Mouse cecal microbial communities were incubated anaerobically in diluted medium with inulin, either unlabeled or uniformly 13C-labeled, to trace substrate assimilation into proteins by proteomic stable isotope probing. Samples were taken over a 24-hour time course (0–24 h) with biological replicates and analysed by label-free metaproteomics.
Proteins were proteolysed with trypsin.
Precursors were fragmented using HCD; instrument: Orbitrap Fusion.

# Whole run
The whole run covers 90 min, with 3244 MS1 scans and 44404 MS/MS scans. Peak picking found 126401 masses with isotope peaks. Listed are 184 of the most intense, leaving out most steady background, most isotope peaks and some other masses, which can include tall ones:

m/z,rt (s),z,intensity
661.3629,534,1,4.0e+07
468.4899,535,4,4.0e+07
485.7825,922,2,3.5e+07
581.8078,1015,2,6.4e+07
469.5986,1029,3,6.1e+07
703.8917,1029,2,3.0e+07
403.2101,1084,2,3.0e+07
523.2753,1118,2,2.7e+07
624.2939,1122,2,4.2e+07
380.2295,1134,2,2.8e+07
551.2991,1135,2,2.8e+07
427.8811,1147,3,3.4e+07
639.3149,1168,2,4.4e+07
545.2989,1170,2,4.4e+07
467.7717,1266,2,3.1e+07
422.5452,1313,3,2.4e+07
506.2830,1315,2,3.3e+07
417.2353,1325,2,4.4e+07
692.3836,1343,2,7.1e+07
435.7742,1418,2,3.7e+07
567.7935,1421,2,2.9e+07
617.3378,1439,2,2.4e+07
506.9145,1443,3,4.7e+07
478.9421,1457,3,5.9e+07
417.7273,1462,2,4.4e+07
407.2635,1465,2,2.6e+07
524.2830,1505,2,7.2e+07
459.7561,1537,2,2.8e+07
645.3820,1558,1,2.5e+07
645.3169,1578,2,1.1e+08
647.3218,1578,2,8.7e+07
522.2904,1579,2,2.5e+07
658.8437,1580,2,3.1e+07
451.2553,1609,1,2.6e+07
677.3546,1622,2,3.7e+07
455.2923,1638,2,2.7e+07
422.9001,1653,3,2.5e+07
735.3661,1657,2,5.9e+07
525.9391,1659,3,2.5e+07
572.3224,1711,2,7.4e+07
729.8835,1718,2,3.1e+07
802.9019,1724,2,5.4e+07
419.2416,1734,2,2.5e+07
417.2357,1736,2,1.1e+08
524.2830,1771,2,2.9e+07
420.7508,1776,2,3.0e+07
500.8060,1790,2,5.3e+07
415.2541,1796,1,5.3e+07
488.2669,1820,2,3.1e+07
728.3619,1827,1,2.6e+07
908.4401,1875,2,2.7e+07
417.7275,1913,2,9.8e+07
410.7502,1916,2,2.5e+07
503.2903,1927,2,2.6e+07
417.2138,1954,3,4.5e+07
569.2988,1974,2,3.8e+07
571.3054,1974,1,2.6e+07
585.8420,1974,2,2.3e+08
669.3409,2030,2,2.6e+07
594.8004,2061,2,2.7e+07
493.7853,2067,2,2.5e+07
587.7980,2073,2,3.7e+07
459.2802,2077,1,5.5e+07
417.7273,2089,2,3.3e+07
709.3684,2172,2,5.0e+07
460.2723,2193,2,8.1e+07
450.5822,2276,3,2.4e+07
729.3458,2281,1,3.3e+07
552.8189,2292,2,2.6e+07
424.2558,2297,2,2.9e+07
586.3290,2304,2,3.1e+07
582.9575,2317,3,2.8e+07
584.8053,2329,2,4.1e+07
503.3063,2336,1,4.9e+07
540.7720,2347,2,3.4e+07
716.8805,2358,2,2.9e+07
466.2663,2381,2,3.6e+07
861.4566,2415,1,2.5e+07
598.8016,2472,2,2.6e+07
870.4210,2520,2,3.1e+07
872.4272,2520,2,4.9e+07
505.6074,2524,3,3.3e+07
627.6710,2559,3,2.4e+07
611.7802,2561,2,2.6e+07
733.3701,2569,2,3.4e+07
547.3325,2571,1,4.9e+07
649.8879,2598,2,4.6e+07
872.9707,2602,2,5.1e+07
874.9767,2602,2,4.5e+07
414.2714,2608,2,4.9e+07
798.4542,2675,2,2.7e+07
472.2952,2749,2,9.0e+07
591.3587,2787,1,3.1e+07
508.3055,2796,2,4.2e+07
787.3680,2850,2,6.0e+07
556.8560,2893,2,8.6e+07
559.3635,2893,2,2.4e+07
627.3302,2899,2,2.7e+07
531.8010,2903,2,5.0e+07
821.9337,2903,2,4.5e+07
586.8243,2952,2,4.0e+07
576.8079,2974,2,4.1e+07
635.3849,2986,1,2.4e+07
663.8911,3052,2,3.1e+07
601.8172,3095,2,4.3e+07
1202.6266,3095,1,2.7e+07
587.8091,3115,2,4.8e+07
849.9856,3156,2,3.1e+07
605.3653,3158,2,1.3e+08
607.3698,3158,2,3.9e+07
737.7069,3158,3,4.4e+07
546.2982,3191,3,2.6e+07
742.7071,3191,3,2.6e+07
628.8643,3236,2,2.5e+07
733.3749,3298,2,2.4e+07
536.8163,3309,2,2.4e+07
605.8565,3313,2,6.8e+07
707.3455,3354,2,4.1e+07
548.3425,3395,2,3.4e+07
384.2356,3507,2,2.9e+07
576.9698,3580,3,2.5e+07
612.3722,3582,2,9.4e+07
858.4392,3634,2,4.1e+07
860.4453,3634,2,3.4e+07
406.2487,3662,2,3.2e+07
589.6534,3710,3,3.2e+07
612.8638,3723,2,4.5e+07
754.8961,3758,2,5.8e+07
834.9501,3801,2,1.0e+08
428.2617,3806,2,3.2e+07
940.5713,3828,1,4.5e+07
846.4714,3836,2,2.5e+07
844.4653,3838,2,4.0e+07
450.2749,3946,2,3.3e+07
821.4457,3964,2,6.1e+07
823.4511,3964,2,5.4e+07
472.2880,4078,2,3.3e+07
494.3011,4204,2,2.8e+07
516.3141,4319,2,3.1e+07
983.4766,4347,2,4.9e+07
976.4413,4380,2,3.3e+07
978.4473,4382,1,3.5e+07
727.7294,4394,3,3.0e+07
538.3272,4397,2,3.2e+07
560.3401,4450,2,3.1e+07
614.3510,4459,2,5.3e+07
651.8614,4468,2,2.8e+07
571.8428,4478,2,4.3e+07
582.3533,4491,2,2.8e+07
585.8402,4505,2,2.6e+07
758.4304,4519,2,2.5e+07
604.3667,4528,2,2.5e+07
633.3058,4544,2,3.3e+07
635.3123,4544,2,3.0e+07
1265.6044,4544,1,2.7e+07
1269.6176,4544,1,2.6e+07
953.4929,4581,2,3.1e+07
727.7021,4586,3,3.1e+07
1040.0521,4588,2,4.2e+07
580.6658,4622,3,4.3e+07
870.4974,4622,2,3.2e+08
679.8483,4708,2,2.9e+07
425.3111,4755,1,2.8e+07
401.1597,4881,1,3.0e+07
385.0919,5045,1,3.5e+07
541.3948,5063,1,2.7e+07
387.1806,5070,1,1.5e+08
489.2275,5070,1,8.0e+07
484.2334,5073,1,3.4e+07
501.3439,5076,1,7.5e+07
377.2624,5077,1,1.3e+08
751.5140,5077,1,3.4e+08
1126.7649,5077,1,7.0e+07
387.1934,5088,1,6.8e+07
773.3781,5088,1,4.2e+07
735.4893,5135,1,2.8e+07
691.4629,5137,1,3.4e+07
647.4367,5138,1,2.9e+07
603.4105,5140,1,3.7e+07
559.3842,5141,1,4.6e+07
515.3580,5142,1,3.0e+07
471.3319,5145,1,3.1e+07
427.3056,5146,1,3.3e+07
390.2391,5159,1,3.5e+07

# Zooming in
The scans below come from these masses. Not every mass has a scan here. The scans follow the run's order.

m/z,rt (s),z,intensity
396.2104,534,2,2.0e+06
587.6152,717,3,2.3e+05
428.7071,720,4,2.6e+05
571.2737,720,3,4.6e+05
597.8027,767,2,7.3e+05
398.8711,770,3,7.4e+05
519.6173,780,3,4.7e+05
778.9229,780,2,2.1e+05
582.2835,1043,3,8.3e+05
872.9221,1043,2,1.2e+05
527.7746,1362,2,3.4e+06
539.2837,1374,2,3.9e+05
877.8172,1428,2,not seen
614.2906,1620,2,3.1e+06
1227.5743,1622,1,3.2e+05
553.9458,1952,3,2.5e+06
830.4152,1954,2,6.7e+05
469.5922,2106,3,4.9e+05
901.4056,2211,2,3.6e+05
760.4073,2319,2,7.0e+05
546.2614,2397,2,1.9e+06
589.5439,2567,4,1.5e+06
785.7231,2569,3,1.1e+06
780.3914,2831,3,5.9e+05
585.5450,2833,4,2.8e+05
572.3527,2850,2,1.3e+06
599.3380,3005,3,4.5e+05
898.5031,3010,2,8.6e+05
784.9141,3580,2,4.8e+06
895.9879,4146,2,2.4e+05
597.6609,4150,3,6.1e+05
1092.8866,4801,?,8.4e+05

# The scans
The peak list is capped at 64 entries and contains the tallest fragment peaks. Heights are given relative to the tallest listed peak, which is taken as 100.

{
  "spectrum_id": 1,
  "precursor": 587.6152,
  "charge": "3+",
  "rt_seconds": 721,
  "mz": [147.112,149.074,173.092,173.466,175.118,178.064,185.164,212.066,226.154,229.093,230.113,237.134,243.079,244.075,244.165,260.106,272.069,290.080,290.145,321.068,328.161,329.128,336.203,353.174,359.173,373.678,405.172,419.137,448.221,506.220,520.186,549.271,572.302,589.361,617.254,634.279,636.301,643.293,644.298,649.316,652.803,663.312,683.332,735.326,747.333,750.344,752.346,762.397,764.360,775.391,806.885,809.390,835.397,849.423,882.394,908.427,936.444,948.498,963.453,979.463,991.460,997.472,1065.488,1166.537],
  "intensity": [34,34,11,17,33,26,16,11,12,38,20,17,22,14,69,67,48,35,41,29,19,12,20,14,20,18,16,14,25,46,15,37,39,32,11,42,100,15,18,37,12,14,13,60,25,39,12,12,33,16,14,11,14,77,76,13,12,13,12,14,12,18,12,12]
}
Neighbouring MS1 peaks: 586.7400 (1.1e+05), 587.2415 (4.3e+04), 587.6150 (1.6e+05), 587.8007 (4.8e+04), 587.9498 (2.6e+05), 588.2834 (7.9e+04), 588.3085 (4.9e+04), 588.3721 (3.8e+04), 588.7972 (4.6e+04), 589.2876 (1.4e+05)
Suggested sequence: MQVVHTETAQSTGM[+15.9949]PK, probability 0.99
Ions assigned:
y6	636.301
y2	244.165
b2	260.106
y6-CH4SO	572.302
y5	549.271
y1	147.112
y7	764.360
y7-NH3	747.333
y4	448.221
b2-NH3	243.079
internal VVH	336.203
b3	359.173
b9	997.472
y7-H2O 2+	373.678
y12-H2O 2+	643.293
b9-H2O	979.463
y15-NH3 2+	806.885
y8	835.397
b8-H2O	908.427
y10	1065.488
y2-H2O	226.154
y11	1166.537
y9	936.444

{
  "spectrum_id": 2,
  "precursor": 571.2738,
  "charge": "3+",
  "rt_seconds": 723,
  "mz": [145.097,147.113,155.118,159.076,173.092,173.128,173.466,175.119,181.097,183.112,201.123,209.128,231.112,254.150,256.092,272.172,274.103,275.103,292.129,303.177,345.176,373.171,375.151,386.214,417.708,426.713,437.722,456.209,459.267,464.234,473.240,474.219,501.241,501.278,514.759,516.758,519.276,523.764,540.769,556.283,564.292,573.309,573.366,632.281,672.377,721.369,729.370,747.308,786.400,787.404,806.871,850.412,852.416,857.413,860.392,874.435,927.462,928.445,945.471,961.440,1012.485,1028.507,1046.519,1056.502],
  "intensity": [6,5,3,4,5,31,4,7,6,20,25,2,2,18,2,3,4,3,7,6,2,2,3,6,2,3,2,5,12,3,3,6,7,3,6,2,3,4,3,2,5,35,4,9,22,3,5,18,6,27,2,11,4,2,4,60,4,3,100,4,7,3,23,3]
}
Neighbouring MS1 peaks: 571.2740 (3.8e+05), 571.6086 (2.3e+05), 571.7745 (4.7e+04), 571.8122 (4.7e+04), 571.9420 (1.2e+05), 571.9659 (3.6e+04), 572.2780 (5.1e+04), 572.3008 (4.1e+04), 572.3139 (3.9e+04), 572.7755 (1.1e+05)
Suggested sequence: VKEHQETLDMDNPR, probability 0.90
Ions assigned:
y6	747.308
y5	632.281
y1	175.119
y4	501.241
y3	386.214
y8	961.440
y7	860.392
b7	852.416
b7 2+	426.713
y2	272.172
b9 2+	540.769
y13 2+	806.871
b7-H2O 2+	417.708

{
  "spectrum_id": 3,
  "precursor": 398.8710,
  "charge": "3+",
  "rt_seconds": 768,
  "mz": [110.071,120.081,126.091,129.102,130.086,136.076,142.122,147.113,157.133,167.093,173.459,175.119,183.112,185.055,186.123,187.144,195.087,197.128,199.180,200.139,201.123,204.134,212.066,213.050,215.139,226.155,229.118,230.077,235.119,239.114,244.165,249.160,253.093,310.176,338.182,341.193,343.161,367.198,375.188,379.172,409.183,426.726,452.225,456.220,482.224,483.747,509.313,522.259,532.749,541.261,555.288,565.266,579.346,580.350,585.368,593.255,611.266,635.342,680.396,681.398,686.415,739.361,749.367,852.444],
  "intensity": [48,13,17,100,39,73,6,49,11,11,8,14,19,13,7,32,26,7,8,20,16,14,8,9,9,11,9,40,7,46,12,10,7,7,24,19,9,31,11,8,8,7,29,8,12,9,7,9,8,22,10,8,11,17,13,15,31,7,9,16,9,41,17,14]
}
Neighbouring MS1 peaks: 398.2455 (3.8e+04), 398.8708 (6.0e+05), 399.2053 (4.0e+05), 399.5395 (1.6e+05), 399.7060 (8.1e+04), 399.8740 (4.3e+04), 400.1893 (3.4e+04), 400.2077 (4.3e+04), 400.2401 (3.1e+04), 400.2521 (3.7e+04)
Suggested sequence: LDNLKEDGYK, probability 0.99
Ions assigned:
y1-H2O	129.102
imm(Y)	136.076
y1	147.113
y6	739.361
y1-NH3	130.086
y3	367.198
y5	611.266
y9 2+	541.261
a2	201.123
y5-H2O	593.255
y7	852.444
y4	482.224
b3	343.161
y8 2+	483.747
b2	229.118
y9-NH3 2+	532.749
y7 2+	426.726
y2	310.176

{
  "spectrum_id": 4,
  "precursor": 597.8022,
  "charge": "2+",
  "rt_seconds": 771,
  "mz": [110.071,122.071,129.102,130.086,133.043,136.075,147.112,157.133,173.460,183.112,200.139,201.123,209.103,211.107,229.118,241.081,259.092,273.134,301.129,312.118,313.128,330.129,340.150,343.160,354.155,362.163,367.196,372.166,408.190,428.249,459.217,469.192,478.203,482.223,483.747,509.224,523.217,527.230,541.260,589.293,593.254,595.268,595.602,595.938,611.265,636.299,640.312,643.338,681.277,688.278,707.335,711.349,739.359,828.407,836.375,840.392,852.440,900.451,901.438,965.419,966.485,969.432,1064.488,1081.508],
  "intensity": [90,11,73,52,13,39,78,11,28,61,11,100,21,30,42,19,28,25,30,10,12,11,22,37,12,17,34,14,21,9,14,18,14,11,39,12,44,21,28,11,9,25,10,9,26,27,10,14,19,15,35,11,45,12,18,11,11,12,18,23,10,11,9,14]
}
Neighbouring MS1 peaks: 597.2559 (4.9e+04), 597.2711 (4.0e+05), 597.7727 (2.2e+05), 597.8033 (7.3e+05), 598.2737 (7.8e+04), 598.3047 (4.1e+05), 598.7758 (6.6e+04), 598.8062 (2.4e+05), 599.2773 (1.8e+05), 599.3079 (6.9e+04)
The same neutral mass as scan 3, in a different charge state and at about the same time. Recurring here: that scan's y1, y3, y4, y5, y6, y7, y8 2+ and y9 2+.
Suggested sequence: LDNLKEDGYK, probability 0.99
Ions assigned:
a2	201.123
y1	147.112
y1-H2O	129.102
y1-NH3	130.086
y6	739.359
b2	229.118
imm(Y)	136.075
y8 2+	483.747
b3	343.160
y3	367.196
b2-H2O	211.107
y9 2+	541.260
y5	611.265
y9	1081.508
b7	828.407
y4	482.223
y7	852.440
prec-NH3 2+	589.293
y8	966.485
y5-H2O	593.254
y9-NH3	1064.488
Probable second peptide in the scan: EVEEAIDNM[+15.9949]K (2+), giving y3 408.190, y4 523.217, y5 636.299, y6 707.335, y7 836.375, y8 965.419

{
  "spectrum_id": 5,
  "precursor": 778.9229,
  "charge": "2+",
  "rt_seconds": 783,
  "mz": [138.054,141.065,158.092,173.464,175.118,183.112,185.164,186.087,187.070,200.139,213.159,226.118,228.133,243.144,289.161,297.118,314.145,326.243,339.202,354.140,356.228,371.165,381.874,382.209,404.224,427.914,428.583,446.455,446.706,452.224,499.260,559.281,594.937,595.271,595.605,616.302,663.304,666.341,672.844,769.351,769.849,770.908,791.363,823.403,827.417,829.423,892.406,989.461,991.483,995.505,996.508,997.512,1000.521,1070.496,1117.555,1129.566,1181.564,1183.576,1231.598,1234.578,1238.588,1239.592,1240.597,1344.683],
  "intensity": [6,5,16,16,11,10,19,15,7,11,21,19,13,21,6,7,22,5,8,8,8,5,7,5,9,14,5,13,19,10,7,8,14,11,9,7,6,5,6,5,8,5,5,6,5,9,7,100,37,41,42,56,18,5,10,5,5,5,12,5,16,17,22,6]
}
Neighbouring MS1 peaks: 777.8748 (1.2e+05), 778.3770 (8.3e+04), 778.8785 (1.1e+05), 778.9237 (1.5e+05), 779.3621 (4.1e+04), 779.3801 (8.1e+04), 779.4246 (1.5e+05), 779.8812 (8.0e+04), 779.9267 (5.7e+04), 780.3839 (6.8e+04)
Suggested sequence: LVINKPTQGSDSAAR, probability 0.99
Ions assigned:
y10	989.461
b2	213.159
y9 2+	446.706
a2	185.164
y1-NH3	158.092
y12	1231.598
y1	175.118
y11	1117.555
y4	404.224
y11 2+	559.281
internal INK	356.228
y12 2+	616.302
y9	892.406
y13	1344.683
y7	663.304
y13 2+	672.844
y8	791.363
b3	326.243

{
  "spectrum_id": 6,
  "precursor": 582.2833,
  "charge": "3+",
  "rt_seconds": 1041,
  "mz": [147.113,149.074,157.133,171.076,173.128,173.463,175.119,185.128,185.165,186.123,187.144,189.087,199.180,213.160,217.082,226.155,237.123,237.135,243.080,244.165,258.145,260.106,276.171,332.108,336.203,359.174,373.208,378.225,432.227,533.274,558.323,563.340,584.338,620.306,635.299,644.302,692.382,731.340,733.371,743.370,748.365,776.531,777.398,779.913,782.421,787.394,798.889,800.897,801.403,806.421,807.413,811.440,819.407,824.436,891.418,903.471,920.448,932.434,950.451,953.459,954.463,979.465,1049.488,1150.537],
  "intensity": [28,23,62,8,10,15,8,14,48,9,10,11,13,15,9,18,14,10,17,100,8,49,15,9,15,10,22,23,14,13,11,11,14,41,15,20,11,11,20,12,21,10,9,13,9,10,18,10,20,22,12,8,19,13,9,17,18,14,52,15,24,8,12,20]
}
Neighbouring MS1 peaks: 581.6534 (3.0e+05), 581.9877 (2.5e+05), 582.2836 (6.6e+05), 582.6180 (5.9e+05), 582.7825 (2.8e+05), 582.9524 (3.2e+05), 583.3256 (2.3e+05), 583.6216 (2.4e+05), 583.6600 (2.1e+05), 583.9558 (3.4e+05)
Compared with scan 1, this peptide measures about 16.00 Da lighter. Shared peaks include that scan's b2, b3, y1 and y2. Moved by the same mass: that scan's y4 to 432.227, y5 to 533.274, y6 to 620.306, y7 to 748.365, y8 to 819.407.
Suggested sequence: MQVVHTETAQSTGMPK, probability 0.99
Ions assigned:
y2	244.165
b2	260.106
y6	620.306
y1	147.113
y7	748.365
y12 2+	644.302
y11	1150.537
y8	819.407
y9	920.448
y2-H2O	226.155
y15-NH3 2+	798.889
b2-NH3	243.080
internal VVH	336.203
y12-H2O 2+	635.299
y4	432.227
y5	533.274
y14 2+	743.370
y10	1049.488
y7-NH3	731.340
internal ST	189.087
internal VH	237.135
b3	359.174
internal ST-H2O	171.076
b9-H2O	979.465

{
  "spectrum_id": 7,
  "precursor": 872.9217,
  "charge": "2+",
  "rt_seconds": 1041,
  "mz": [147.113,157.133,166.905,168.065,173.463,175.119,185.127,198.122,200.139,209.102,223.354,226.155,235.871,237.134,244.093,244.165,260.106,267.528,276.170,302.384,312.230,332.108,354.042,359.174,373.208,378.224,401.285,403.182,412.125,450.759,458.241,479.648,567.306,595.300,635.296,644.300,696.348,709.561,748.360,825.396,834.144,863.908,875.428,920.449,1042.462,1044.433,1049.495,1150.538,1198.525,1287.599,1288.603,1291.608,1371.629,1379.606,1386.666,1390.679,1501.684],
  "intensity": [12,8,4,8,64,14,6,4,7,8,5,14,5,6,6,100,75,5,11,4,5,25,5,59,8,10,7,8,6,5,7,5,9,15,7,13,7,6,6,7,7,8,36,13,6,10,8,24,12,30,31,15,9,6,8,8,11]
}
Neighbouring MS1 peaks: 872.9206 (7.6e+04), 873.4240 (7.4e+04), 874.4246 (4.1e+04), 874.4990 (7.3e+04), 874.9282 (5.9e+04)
The same neutral mass as scan 6, at another charge and at about the same time. Recurring here: that scan's b3, y1, y2, y7, y9, y10, y11 and y12 2+.
Suggested sequence: MQVVHTETAQSTGMPK, probability 0.99
Ions assigned:
y2	244.165
b2	260.106
b3	359.174
y12 iso1	1288.603
y12	1287.599
y11	1150.538
b5	595.300
y2-H2O	226.155
y9	920.449
y12 2+	644.300
y1	147.113
b14	1501.684
a5	567.306
y10	1049.495
prec-H2O 2+	863.908
y13	1386.666
internal TETA	403.182
y12-H2O 2+	635.296
b6	696.348
b7	825.396
b4	458.241
internal VH	237.134
y7	748.360

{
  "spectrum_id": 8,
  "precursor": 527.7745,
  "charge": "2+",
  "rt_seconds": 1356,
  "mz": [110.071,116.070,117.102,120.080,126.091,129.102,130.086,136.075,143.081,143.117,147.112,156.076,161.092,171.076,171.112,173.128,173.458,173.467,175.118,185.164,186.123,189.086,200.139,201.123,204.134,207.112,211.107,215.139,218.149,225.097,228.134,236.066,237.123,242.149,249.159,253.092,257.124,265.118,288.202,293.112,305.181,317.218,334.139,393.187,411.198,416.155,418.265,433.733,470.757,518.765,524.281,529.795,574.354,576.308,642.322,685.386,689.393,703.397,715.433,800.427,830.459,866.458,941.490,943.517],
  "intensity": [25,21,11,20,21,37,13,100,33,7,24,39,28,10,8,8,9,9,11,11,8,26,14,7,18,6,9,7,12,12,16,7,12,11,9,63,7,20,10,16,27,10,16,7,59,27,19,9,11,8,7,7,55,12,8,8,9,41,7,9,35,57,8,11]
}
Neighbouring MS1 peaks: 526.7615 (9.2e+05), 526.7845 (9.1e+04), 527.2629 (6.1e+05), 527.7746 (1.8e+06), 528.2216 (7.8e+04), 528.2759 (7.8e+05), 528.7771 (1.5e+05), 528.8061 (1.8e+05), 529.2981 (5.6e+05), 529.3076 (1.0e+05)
Suggested sequence: STYEGVLTGK, probability 0.99
Ions assigned:
imm(Y)	136.075
y8	866.458
y6	574.354
y7	703.397
y1-H2O	129.102
a2	161.092
y3	305.181
b2	189.086
y1	147.112
y4	418.265
y2	204.134
b3-H2O	334.139
y1-NH3	130.086
b2-H2O	171.076
y8 2+	433.733
y7-H2O	685.386
y2-H2O	186.123
prec-H2O 2+	518.765

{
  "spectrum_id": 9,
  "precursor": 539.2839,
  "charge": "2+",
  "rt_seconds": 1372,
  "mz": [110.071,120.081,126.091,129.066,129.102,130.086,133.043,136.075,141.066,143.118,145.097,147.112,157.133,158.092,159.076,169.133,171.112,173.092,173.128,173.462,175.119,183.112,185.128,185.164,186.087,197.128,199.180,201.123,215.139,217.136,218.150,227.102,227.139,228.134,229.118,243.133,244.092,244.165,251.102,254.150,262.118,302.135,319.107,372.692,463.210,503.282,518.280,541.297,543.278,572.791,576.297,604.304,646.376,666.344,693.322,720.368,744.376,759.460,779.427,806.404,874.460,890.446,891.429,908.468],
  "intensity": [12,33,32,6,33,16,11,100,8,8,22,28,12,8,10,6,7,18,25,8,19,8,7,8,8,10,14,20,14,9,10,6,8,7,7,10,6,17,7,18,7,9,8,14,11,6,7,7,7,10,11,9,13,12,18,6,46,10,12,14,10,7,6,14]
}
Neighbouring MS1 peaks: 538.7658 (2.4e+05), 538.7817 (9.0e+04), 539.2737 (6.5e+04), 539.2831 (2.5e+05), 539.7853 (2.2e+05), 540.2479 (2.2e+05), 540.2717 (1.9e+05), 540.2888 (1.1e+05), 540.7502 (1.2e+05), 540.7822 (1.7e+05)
Suggested sequence: TGC[+57.0215]LIEASVK, probability 0.75; or something unlisted, probability 0.25
Ions assigned:
y1-H2O	129.102
y1	147.112
y1-NH3	130.086
y6	646.376
imm(C(cam))	133.043
y7	759.460
b2	159.076
b2-H2O	141.066
b3	319.107

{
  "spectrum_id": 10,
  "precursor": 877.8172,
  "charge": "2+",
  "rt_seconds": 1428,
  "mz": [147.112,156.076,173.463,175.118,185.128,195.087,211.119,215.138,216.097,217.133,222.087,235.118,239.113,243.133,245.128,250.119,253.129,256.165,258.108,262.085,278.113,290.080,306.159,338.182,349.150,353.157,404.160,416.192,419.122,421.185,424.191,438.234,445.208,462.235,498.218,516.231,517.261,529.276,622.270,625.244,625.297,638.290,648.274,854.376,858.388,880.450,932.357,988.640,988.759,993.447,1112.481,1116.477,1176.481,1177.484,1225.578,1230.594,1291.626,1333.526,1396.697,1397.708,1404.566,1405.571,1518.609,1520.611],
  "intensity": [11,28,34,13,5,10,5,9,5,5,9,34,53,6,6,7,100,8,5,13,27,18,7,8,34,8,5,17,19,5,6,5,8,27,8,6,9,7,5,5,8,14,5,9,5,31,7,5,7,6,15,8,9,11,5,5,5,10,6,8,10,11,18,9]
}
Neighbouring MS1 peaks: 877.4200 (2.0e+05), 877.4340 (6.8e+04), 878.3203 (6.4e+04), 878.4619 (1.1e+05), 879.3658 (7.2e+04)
Suggested sequence: C[+57.0215]EEC[+57.0215]PFGYSGM[+15.9949]NC[+57.0215]K, probability 0.90
Ions assigned:
b3	419.122
b2	290.080
y10-CH4SO	1112.481
a2	262.085
y10 iso1	1177.484
y1	147.112
y10	1176.481
y8	932.357
y5	625.244
y3-NH3	404.160
y3	421.185
y6-CH4SO	648.274

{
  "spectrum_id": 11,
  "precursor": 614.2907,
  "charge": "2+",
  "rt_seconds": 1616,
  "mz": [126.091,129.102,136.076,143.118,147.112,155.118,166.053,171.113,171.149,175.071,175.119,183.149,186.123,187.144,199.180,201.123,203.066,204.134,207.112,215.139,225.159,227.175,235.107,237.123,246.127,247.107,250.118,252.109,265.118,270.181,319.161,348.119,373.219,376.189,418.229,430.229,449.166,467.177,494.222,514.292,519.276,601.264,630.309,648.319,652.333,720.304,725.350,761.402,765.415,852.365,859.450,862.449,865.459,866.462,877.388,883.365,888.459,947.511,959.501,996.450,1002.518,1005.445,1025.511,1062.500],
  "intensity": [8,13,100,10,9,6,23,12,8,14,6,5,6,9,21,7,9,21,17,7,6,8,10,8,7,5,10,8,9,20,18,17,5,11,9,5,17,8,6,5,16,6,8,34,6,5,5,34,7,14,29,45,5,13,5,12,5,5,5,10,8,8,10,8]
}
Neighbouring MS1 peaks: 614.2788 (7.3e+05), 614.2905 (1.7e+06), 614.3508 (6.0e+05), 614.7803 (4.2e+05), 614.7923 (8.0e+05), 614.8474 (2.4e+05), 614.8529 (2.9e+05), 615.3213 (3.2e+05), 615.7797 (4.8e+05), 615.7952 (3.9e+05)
Suggested sequence: DSYTIETVDGK, probability 0.99
Ions assigned:
imm(Y)	136.076
y8	862.449
y7	761.402
y6	648.319
y2	204.134
y3	319.161
b3-H2O	348.119
b4-H2O	449.166
y5	519.276
a2	175.071
y1-H2O	129.102
y9	1025.511
internal YT	265.118
y1	147.112
b2	203.066
y4	418.229
internal TI-CO	187.144
b4	467.177
internal YT-CO	237.123
y6-H2O	630.309
internal TI	215.139
internal TV	201.123
y2-H2O	186.123
internal YT-H2O	247.107

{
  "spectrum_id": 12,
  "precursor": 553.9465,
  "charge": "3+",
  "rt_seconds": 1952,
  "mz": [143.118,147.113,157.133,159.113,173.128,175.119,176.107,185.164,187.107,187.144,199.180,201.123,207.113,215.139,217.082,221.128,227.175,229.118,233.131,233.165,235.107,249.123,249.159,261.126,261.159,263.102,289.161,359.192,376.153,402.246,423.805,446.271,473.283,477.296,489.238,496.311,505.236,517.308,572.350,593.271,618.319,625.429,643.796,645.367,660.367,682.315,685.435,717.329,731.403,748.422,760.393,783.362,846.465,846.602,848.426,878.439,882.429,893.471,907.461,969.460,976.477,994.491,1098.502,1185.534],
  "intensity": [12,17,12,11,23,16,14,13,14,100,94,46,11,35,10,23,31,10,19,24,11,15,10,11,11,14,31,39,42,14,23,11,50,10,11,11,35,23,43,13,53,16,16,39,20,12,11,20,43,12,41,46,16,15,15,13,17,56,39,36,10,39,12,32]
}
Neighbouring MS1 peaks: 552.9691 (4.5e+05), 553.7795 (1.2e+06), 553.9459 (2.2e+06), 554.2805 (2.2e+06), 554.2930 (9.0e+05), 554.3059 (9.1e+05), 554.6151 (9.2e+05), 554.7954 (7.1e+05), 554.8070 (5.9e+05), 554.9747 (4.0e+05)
Suggested sequence: LLFTSESVTEGHPDK, probability 0.99
Ions assigned:
a2	199.180
y7	783.362
b7-H2O	760.393
y3	359.192
y9	969.460
y11	1185.534
b2	227.175
y13 2+	717.329
y8	882.429
y1	147.113
y12 2+	643.796
y11 2+	593.271
y6	682.315
y10	1098.502
Probable second peptide in the scan: KKDDIEDQLVAINR (3+), giving y1 175.119, y2 289.161, y3 402.246, y4 473.283, y5 572.350, y6 685.435

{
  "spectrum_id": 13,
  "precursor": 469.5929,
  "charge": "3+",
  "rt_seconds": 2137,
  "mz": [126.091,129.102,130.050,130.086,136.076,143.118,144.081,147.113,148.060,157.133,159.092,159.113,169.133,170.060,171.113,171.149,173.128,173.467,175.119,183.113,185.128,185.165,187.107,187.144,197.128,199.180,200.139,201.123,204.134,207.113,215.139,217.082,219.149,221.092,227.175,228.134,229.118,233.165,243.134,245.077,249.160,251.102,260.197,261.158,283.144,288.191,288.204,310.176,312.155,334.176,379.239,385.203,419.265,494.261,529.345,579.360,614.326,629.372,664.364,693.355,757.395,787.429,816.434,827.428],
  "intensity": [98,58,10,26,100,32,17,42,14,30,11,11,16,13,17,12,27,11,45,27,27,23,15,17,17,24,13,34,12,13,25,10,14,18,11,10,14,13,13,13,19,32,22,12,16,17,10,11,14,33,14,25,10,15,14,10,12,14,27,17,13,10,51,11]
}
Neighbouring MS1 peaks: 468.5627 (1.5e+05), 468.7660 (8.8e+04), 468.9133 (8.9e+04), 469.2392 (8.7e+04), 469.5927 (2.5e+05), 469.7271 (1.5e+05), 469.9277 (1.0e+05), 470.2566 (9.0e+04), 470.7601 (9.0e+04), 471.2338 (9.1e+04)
Suggested sequence: QAGLLDTELYKR, probability 0.60; or something unlisted, probability 0.40
Ions assigned:
imm(Y)	136.076
y1	175.119
y4	579.360

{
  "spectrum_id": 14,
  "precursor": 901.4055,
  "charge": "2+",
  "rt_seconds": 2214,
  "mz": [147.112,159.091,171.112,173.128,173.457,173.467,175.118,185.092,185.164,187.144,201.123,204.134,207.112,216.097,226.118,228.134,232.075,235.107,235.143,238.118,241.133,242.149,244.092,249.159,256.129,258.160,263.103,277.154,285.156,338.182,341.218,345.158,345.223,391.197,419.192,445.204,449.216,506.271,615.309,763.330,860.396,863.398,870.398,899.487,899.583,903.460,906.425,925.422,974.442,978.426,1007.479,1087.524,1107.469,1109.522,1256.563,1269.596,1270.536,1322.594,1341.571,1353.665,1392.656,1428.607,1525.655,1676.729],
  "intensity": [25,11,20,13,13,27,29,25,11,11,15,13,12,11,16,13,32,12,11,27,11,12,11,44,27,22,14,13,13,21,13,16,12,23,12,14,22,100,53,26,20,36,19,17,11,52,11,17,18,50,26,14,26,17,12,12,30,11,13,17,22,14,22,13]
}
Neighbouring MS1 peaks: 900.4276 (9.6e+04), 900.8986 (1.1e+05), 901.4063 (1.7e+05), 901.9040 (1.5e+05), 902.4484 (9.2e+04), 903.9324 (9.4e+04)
Suggested sequence: YLPSAYEN[+0.9840]GANDPYAR, probability 0.99
Ions assigned:
y4	506.271
y9	978.426
a2	249.159
y8	863.398
y11	1270.536
y1	175.118
internal PSA-H2O	238.118
internal PSA	256.129
y14 2+	763.330
y10	1107.469
y14	1525.655
y13	1428.607
y12	1341.571
b2	277.154
internal PSAY	419.192
internal N[+0.9840]GA	244.092

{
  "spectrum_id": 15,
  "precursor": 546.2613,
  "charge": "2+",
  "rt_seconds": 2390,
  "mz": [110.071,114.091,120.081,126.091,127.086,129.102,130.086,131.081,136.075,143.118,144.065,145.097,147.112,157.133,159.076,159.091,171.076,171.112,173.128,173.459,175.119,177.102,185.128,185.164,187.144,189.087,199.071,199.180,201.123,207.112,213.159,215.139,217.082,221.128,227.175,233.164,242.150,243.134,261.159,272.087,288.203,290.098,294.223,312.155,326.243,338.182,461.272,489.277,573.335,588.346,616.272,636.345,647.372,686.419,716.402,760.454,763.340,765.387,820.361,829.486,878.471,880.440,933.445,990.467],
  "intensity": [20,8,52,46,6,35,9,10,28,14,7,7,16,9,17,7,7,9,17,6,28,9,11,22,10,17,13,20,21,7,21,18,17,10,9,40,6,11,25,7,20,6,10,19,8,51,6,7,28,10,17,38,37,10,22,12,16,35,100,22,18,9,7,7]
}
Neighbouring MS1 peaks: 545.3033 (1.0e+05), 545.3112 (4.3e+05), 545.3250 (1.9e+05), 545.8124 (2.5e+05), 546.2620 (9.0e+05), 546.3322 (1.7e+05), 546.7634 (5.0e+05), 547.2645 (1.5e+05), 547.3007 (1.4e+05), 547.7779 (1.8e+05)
Suggested sequence: TGIGFYDYR, probability 0.99
Ions assigned:
y6	820.361
imm(F)	120.081
y2	338.182
imm(Y)	136.075
y1	175.119
b2	159.076
y4	616.272
y5	763.340
a2	131.081
y7	933.445
y8	990.467

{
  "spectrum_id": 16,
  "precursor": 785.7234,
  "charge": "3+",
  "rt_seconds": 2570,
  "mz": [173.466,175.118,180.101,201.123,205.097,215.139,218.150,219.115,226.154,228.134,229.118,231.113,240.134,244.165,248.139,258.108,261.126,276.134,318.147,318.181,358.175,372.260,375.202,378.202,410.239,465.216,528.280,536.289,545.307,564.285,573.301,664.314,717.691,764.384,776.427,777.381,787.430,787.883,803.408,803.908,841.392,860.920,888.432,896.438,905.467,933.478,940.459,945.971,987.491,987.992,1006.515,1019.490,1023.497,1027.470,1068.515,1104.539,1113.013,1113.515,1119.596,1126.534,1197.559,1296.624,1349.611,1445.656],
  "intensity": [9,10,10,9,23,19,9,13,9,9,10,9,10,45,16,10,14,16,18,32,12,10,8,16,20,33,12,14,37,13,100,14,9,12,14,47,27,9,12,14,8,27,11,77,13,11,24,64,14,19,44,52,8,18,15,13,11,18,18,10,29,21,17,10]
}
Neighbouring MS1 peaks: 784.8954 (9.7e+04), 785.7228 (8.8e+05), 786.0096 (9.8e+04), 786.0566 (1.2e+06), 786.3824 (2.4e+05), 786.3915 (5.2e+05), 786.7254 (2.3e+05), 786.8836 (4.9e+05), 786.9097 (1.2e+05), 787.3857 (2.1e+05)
Suggested sequence: FGLM[+15.9949]VADENDKITEFQEKPK, probability 0.99
Ions assigned:
y15 2+	896.438
y16 2+	945.971
y17 2+	1019.490
y2	244.165
y8	1006.515
b4	465.216
b3	318.181
y14 2+	860.920
b2	205.097
y17-CH4SO 2+ iso1	987.992
internal GLM[+15.9949]	318.147
y9	1119.596
y6	776.427
y17-CH4SO 2+	987.491
y13 2+ iso1	803.908
a5	536.289
y7	905.467
b5	564.285
y19 2+	1104.539
y13 2+	803.408
prec-CH4SO 3+	764.384
y3	372.260
y18 3+	717.691
y2-H2O	226.154

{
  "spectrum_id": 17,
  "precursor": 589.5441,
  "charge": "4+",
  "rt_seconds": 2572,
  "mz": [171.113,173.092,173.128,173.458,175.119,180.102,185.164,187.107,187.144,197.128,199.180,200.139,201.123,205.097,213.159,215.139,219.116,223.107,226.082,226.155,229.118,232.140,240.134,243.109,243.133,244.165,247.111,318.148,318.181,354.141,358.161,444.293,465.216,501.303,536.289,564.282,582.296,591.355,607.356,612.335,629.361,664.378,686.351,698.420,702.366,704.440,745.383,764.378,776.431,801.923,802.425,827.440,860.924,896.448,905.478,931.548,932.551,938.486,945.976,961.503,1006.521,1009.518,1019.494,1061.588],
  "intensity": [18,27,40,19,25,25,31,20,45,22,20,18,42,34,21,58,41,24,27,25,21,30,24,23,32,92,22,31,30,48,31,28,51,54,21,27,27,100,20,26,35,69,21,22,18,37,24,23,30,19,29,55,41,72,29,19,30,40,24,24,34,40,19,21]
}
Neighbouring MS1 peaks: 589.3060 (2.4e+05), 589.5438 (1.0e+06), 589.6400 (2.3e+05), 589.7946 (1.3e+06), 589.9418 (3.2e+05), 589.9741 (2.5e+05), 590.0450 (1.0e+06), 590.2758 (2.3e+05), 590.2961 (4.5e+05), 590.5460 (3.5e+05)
The same neutral mass as scan 16, at another charge and at about the same time. The peaks in common include that scan's y2, y6, y7, y8, y14 2+, y15 2+, y16 2+ and y17 2+.
Suggested sequence: FGLM[+15.9949]VADENDKITEFQEKPK, probability 0.99
Ions assigned:
y2	244.165
y15 2+	896.448
y4	501.303
b4	465.216
y14 2+	860.924
y5	629.361
y8	1006.521
b2	205.097
internal GLM[+15.9949]	318.148
y6	776.431
b3	318.181
y7	905.478
b5	564.282
y5-NH3	612.335
y2-H2O	226.155
y16 2+	945.976
a5	536.289
b7-CH4SO	686.351
y17 2+	1019.494

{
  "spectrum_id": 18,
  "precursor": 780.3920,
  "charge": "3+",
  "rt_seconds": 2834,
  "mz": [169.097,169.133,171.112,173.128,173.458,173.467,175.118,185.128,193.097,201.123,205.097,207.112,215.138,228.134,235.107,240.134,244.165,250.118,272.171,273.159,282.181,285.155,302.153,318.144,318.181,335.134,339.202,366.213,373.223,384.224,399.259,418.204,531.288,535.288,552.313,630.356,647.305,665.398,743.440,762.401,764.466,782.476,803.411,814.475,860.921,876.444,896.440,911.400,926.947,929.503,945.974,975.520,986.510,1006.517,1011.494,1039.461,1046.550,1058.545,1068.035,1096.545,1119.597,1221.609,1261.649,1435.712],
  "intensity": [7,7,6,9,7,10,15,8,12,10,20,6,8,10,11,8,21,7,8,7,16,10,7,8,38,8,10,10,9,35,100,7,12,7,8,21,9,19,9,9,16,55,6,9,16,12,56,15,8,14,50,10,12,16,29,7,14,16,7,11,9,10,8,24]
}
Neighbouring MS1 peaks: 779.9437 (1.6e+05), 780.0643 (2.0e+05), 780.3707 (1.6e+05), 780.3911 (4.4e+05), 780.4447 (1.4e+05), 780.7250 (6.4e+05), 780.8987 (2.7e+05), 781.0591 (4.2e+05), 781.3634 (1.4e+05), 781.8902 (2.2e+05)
Against scan 17, this peptide measures about 15.99 Da lighter. Recurring here: scan 17's b2, b3, y2, y8, y14 2+, y15 2+ and y16 2+. Moved by the same mass, divided by the ion's charge: that scan's y17 2+ to 1011.494.
Suggested sequence: FGLMVADENDKITEFQEKPK, probability 0.99
Ions assigned:
y15 2+	896.440
y16 2+	945.974
b3	318.181
y17 2+	1011.494
y2	244.165
b2	205.097
y14 2+	860.921
y8	1006.517
y19 2+	1096.545
y9	1119.597
y18 2+	1068.035
internal GLM	302.153
y13 2+	803.411

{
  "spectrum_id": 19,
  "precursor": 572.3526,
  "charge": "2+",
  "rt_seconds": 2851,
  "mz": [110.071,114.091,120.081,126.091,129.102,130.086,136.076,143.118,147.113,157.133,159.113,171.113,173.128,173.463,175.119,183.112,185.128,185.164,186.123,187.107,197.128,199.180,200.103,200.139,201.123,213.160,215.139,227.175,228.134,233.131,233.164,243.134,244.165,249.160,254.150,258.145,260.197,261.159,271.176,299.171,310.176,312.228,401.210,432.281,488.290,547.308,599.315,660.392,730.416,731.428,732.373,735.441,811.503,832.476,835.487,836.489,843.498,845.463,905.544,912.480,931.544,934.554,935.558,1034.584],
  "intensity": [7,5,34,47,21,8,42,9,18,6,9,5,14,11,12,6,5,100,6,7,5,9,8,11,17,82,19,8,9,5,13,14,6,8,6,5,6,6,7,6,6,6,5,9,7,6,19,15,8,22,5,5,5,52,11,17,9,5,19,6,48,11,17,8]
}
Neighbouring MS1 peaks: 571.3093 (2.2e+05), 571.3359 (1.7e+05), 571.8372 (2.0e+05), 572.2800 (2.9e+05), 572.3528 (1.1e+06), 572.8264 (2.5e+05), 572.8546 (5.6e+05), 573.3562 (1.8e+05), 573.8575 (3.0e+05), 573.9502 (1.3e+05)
Suggested sequence: VLVTAIDTALK, probability 0.99
Ions assigned:
a2	185.164
b2	213.160
y8	832.476
y9	931.544
y7	731.428
y1-H2O	129.102
y1	147.113
y6	660.392
y4	432.281
y1-NH3	130.086
b3	312.228
y5	547.308
y2	260.197

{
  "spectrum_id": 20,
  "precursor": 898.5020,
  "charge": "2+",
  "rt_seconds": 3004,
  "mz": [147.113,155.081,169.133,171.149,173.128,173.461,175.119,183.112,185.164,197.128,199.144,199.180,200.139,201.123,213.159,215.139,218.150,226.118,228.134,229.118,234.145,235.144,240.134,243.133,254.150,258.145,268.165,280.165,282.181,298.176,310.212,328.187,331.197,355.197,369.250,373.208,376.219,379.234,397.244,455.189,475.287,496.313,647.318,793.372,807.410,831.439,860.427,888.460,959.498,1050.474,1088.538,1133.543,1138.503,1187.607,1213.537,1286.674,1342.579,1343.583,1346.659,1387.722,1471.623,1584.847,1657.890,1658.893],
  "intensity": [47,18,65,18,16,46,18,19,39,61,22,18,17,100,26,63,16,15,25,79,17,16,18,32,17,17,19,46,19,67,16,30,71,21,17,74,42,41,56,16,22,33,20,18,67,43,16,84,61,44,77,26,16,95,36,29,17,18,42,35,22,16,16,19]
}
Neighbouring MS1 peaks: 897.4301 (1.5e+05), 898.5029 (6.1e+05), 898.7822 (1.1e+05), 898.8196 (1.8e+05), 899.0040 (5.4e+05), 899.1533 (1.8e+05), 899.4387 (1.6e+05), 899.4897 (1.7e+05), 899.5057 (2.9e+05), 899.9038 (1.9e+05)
Suggested sequence: VIPVTVVEAGPC[+57.0215]VVTQK, probability 0.99
Ions assigned:
y11	1187.607
y8	888.460
y10	1088.538
internal PVT	298.176
y9	959.498
internal PVTV	397.244
y1	147.113
internal PVT-H2O	280.165
y7	831.439
y3	376.219
a2	185.164
y13	1387.722
internal PVTVV	496.313
internal VVE	328.187
y12	1286.674
b2	213.159
y4	475.287
y2-NH3	258.145
b3	310.212
internal AGP	226.118

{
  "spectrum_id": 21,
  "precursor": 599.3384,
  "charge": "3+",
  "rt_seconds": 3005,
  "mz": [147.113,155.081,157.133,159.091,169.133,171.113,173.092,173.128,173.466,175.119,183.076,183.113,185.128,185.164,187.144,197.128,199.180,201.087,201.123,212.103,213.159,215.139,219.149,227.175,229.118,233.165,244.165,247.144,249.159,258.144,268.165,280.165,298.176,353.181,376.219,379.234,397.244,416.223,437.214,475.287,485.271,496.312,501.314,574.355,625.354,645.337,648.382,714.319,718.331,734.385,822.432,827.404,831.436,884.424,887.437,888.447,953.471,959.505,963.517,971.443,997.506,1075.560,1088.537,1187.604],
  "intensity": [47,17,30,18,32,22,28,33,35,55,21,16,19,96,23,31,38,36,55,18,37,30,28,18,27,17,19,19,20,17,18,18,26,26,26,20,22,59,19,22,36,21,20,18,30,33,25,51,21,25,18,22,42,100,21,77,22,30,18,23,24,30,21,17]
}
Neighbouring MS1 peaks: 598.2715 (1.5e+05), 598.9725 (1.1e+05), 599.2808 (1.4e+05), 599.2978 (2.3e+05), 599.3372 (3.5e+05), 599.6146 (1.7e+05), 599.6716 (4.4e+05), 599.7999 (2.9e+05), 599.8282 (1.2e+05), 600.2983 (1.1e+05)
The same neutral mass as scan 20, in a different charge state and at about the same time. Recurring here: scan 20's b2, y1, y3, y4, y7, y9, y10 and y11.
Suggested sequence: VIPVTVVEAGPC[+57.0215]VVTQK, probability 0.60; or VVPVTVIEAGPC[+57.0215]VVTQK, probability 0.40
Ions assigned for the leading candidate:
a2	185.164
y7 2+	416.223
y1	147.113
y7	831.436
b2	213.159
y9	959.505
internal PVTVVE	625.354
internal PVT	298.176
y3	376.219
y6	734.385
internal PVTV	397.244
y4	475.287
internal PVTVV	496.312
y10	1088.537
internal PVT-H2O	280.165
y5	574.355
y11	1187.604
y2-NH3	258.144

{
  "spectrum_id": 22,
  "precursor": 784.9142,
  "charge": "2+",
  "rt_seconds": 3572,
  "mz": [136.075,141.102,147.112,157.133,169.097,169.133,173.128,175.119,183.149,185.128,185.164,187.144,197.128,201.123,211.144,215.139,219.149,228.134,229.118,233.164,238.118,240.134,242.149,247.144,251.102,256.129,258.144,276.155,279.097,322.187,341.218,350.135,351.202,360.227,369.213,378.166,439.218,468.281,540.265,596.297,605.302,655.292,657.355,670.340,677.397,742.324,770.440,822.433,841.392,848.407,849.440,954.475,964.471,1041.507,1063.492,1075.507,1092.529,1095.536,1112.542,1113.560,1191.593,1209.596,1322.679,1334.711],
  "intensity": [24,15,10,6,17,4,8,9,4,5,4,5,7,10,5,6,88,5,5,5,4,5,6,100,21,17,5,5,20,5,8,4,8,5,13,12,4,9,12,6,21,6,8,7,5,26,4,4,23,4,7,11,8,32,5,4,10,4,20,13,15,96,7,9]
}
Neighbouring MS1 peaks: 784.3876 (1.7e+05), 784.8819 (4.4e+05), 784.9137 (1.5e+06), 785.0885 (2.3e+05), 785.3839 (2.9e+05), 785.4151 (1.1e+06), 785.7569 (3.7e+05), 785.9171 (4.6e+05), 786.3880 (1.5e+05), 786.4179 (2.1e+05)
Suggested sequence: VFIPASLVSDTYEK, probability 0.99
Ions assigned:
b2	247.144
y11	1209.596
a2	219.149
y9	1041.507
y6	742.324
imm(Y)	136.075
y7	841.392
y11 2+	605.302
y10	1112.542
internal PA	169.097
internal PAS	256.129
y11-H2O	1191.593
internal PA-CO	141.102
internal IPAS	369.213
y4	540.265
y8	954.475
internal SL	201.123
y1	147.112
internal PASLV	468.281
internal SL-CO	173.128
y12	1322.679
y11-H2O 2+	596.297
y5	655.292
y2-H2O	258.144
b3	360.227
y2	276.155
internal IP	211.144
internal IP-CO	183.149
internal PAS-H2O	238.118
y3	439.218

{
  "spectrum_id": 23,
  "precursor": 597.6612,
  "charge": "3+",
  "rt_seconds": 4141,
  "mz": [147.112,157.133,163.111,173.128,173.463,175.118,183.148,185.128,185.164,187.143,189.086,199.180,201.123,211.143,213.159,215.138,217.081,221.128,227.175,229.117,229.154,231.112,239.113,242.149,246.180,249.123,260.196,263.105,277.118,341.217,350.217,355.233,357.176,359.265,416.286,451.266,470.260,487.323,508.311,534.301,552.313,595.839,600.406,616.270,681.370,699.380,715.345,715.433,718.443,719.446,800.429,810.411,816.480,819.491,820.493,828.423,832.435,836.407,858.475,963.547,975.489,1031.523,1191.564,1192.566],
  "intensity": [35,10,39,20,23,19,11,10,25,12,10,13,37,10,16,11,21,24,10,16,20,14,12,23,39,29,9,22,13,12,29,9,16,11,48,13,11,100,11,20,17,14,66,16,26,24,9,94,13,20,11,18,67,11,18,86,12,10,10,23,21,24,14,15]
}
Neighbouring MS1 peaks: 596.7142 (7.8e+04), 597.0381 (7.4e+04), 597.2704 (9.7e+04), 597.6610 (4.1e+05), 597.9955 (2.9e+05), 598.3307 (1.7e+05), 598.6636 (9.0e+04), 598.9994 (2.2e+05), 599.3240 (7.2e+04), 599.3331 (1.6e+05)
Suggested sequence: IVHTTFEFTDIAGLVK, probability 0.99
Ions assigned:
y5	487.323
y7	715.433
b7	828.423
y8	816.480
y6	600.406
y4	416.286
y2	246.180
internal DI-CO	201.123
y1	147.112
b3	350.217
internal TF	249.123
b6-H2O	681.370
a2	185.164
b6	699.380
internal TF-CO	221.128
internal IAG	242.149
y9	963.547
b8	975.489
internal TD	217.081
b5-H2O	534.301
y2-NH3	229.154
b7-H2O	810.411
b5	552.313
b2	213.159
internal DIAG	357.176
internal DI	229.117
b10 iso1	1192.566
b10	1191.564
internal TF-H2O	231.112
internal FE	277.118
b4	451.266
internal AGLV	341.217
internal HT	239.113
y3	359.265
a7	800.429
internal IA-CO	157.133
internal TD-CO	189.086
internal IA	185.128
internal IAGL	355.233

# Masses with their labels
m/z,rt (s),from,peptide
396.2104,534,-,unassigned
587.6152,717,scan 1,MQVVHTETAQSTGM[+15.9949]PK
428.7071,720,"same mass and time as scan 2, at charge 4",VKEHQETLDMDNPR
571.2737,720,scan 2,VKEHQETLDMDNPR
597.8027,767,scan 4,LDNLKEDGYK
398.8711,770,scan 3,LDNLKEDGYK
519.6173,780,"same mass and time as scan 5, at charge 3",LVINKPTQGSDSAAR
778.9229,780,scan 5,LVINKPTQGSDSAAR
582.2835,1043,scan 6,MQVVHTETAQSTGMPK
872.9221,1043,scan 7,MQVVHTETAQSTGMPK
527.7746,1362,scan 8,STYEGVLTGK
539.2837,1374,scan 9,TGC[+57.0215]LIEASVK (uncertain)
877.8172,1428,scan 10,C[+57.0215]EEC[+57.0215]PFGYSGM[+15.9949]NC[+57.0215]K
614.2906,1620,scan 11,DSYTIETVDGK
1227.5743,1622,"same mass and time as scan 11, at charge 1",DSYTIETVDGK
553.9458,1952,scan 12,LLFTSESVTEGHPDK
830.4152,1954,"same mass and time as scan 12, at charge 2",LLFTSESVTEGHPDK
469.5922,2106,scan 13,QAGLLDTELYKR (uncertain)
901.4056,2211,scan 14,YLPSAYEN[+0.9840]GANDPYAR
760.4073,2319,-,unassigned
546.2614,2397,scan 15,TGIGFYDYR
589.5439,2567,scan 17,FGLM[+15.9949]VADENDKITEFQEKPK
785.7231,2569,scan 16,FGLM[+15.9949]VADENDKITEFQEKPK
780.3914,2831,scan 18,FGLMVADENDKITEFQEKPK
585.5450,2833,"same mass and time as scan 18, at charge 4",FGLMVADENDKITEFQEKPK
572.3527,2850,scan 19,VLVTAIDTALK
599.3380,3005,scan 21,VIPVTVVEAGPC[+57.0215]VVTQK (uncertain)
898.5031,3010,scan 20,VIPVTVVEAGPC[+57.0215]VVTQK
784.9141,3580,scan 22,VFIPASLVSDTYEK
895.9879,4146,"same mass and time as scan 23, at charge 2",IVHTTFEFTDIAGLVK
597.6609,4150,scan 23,IVHTTFEFTDIAGLVK
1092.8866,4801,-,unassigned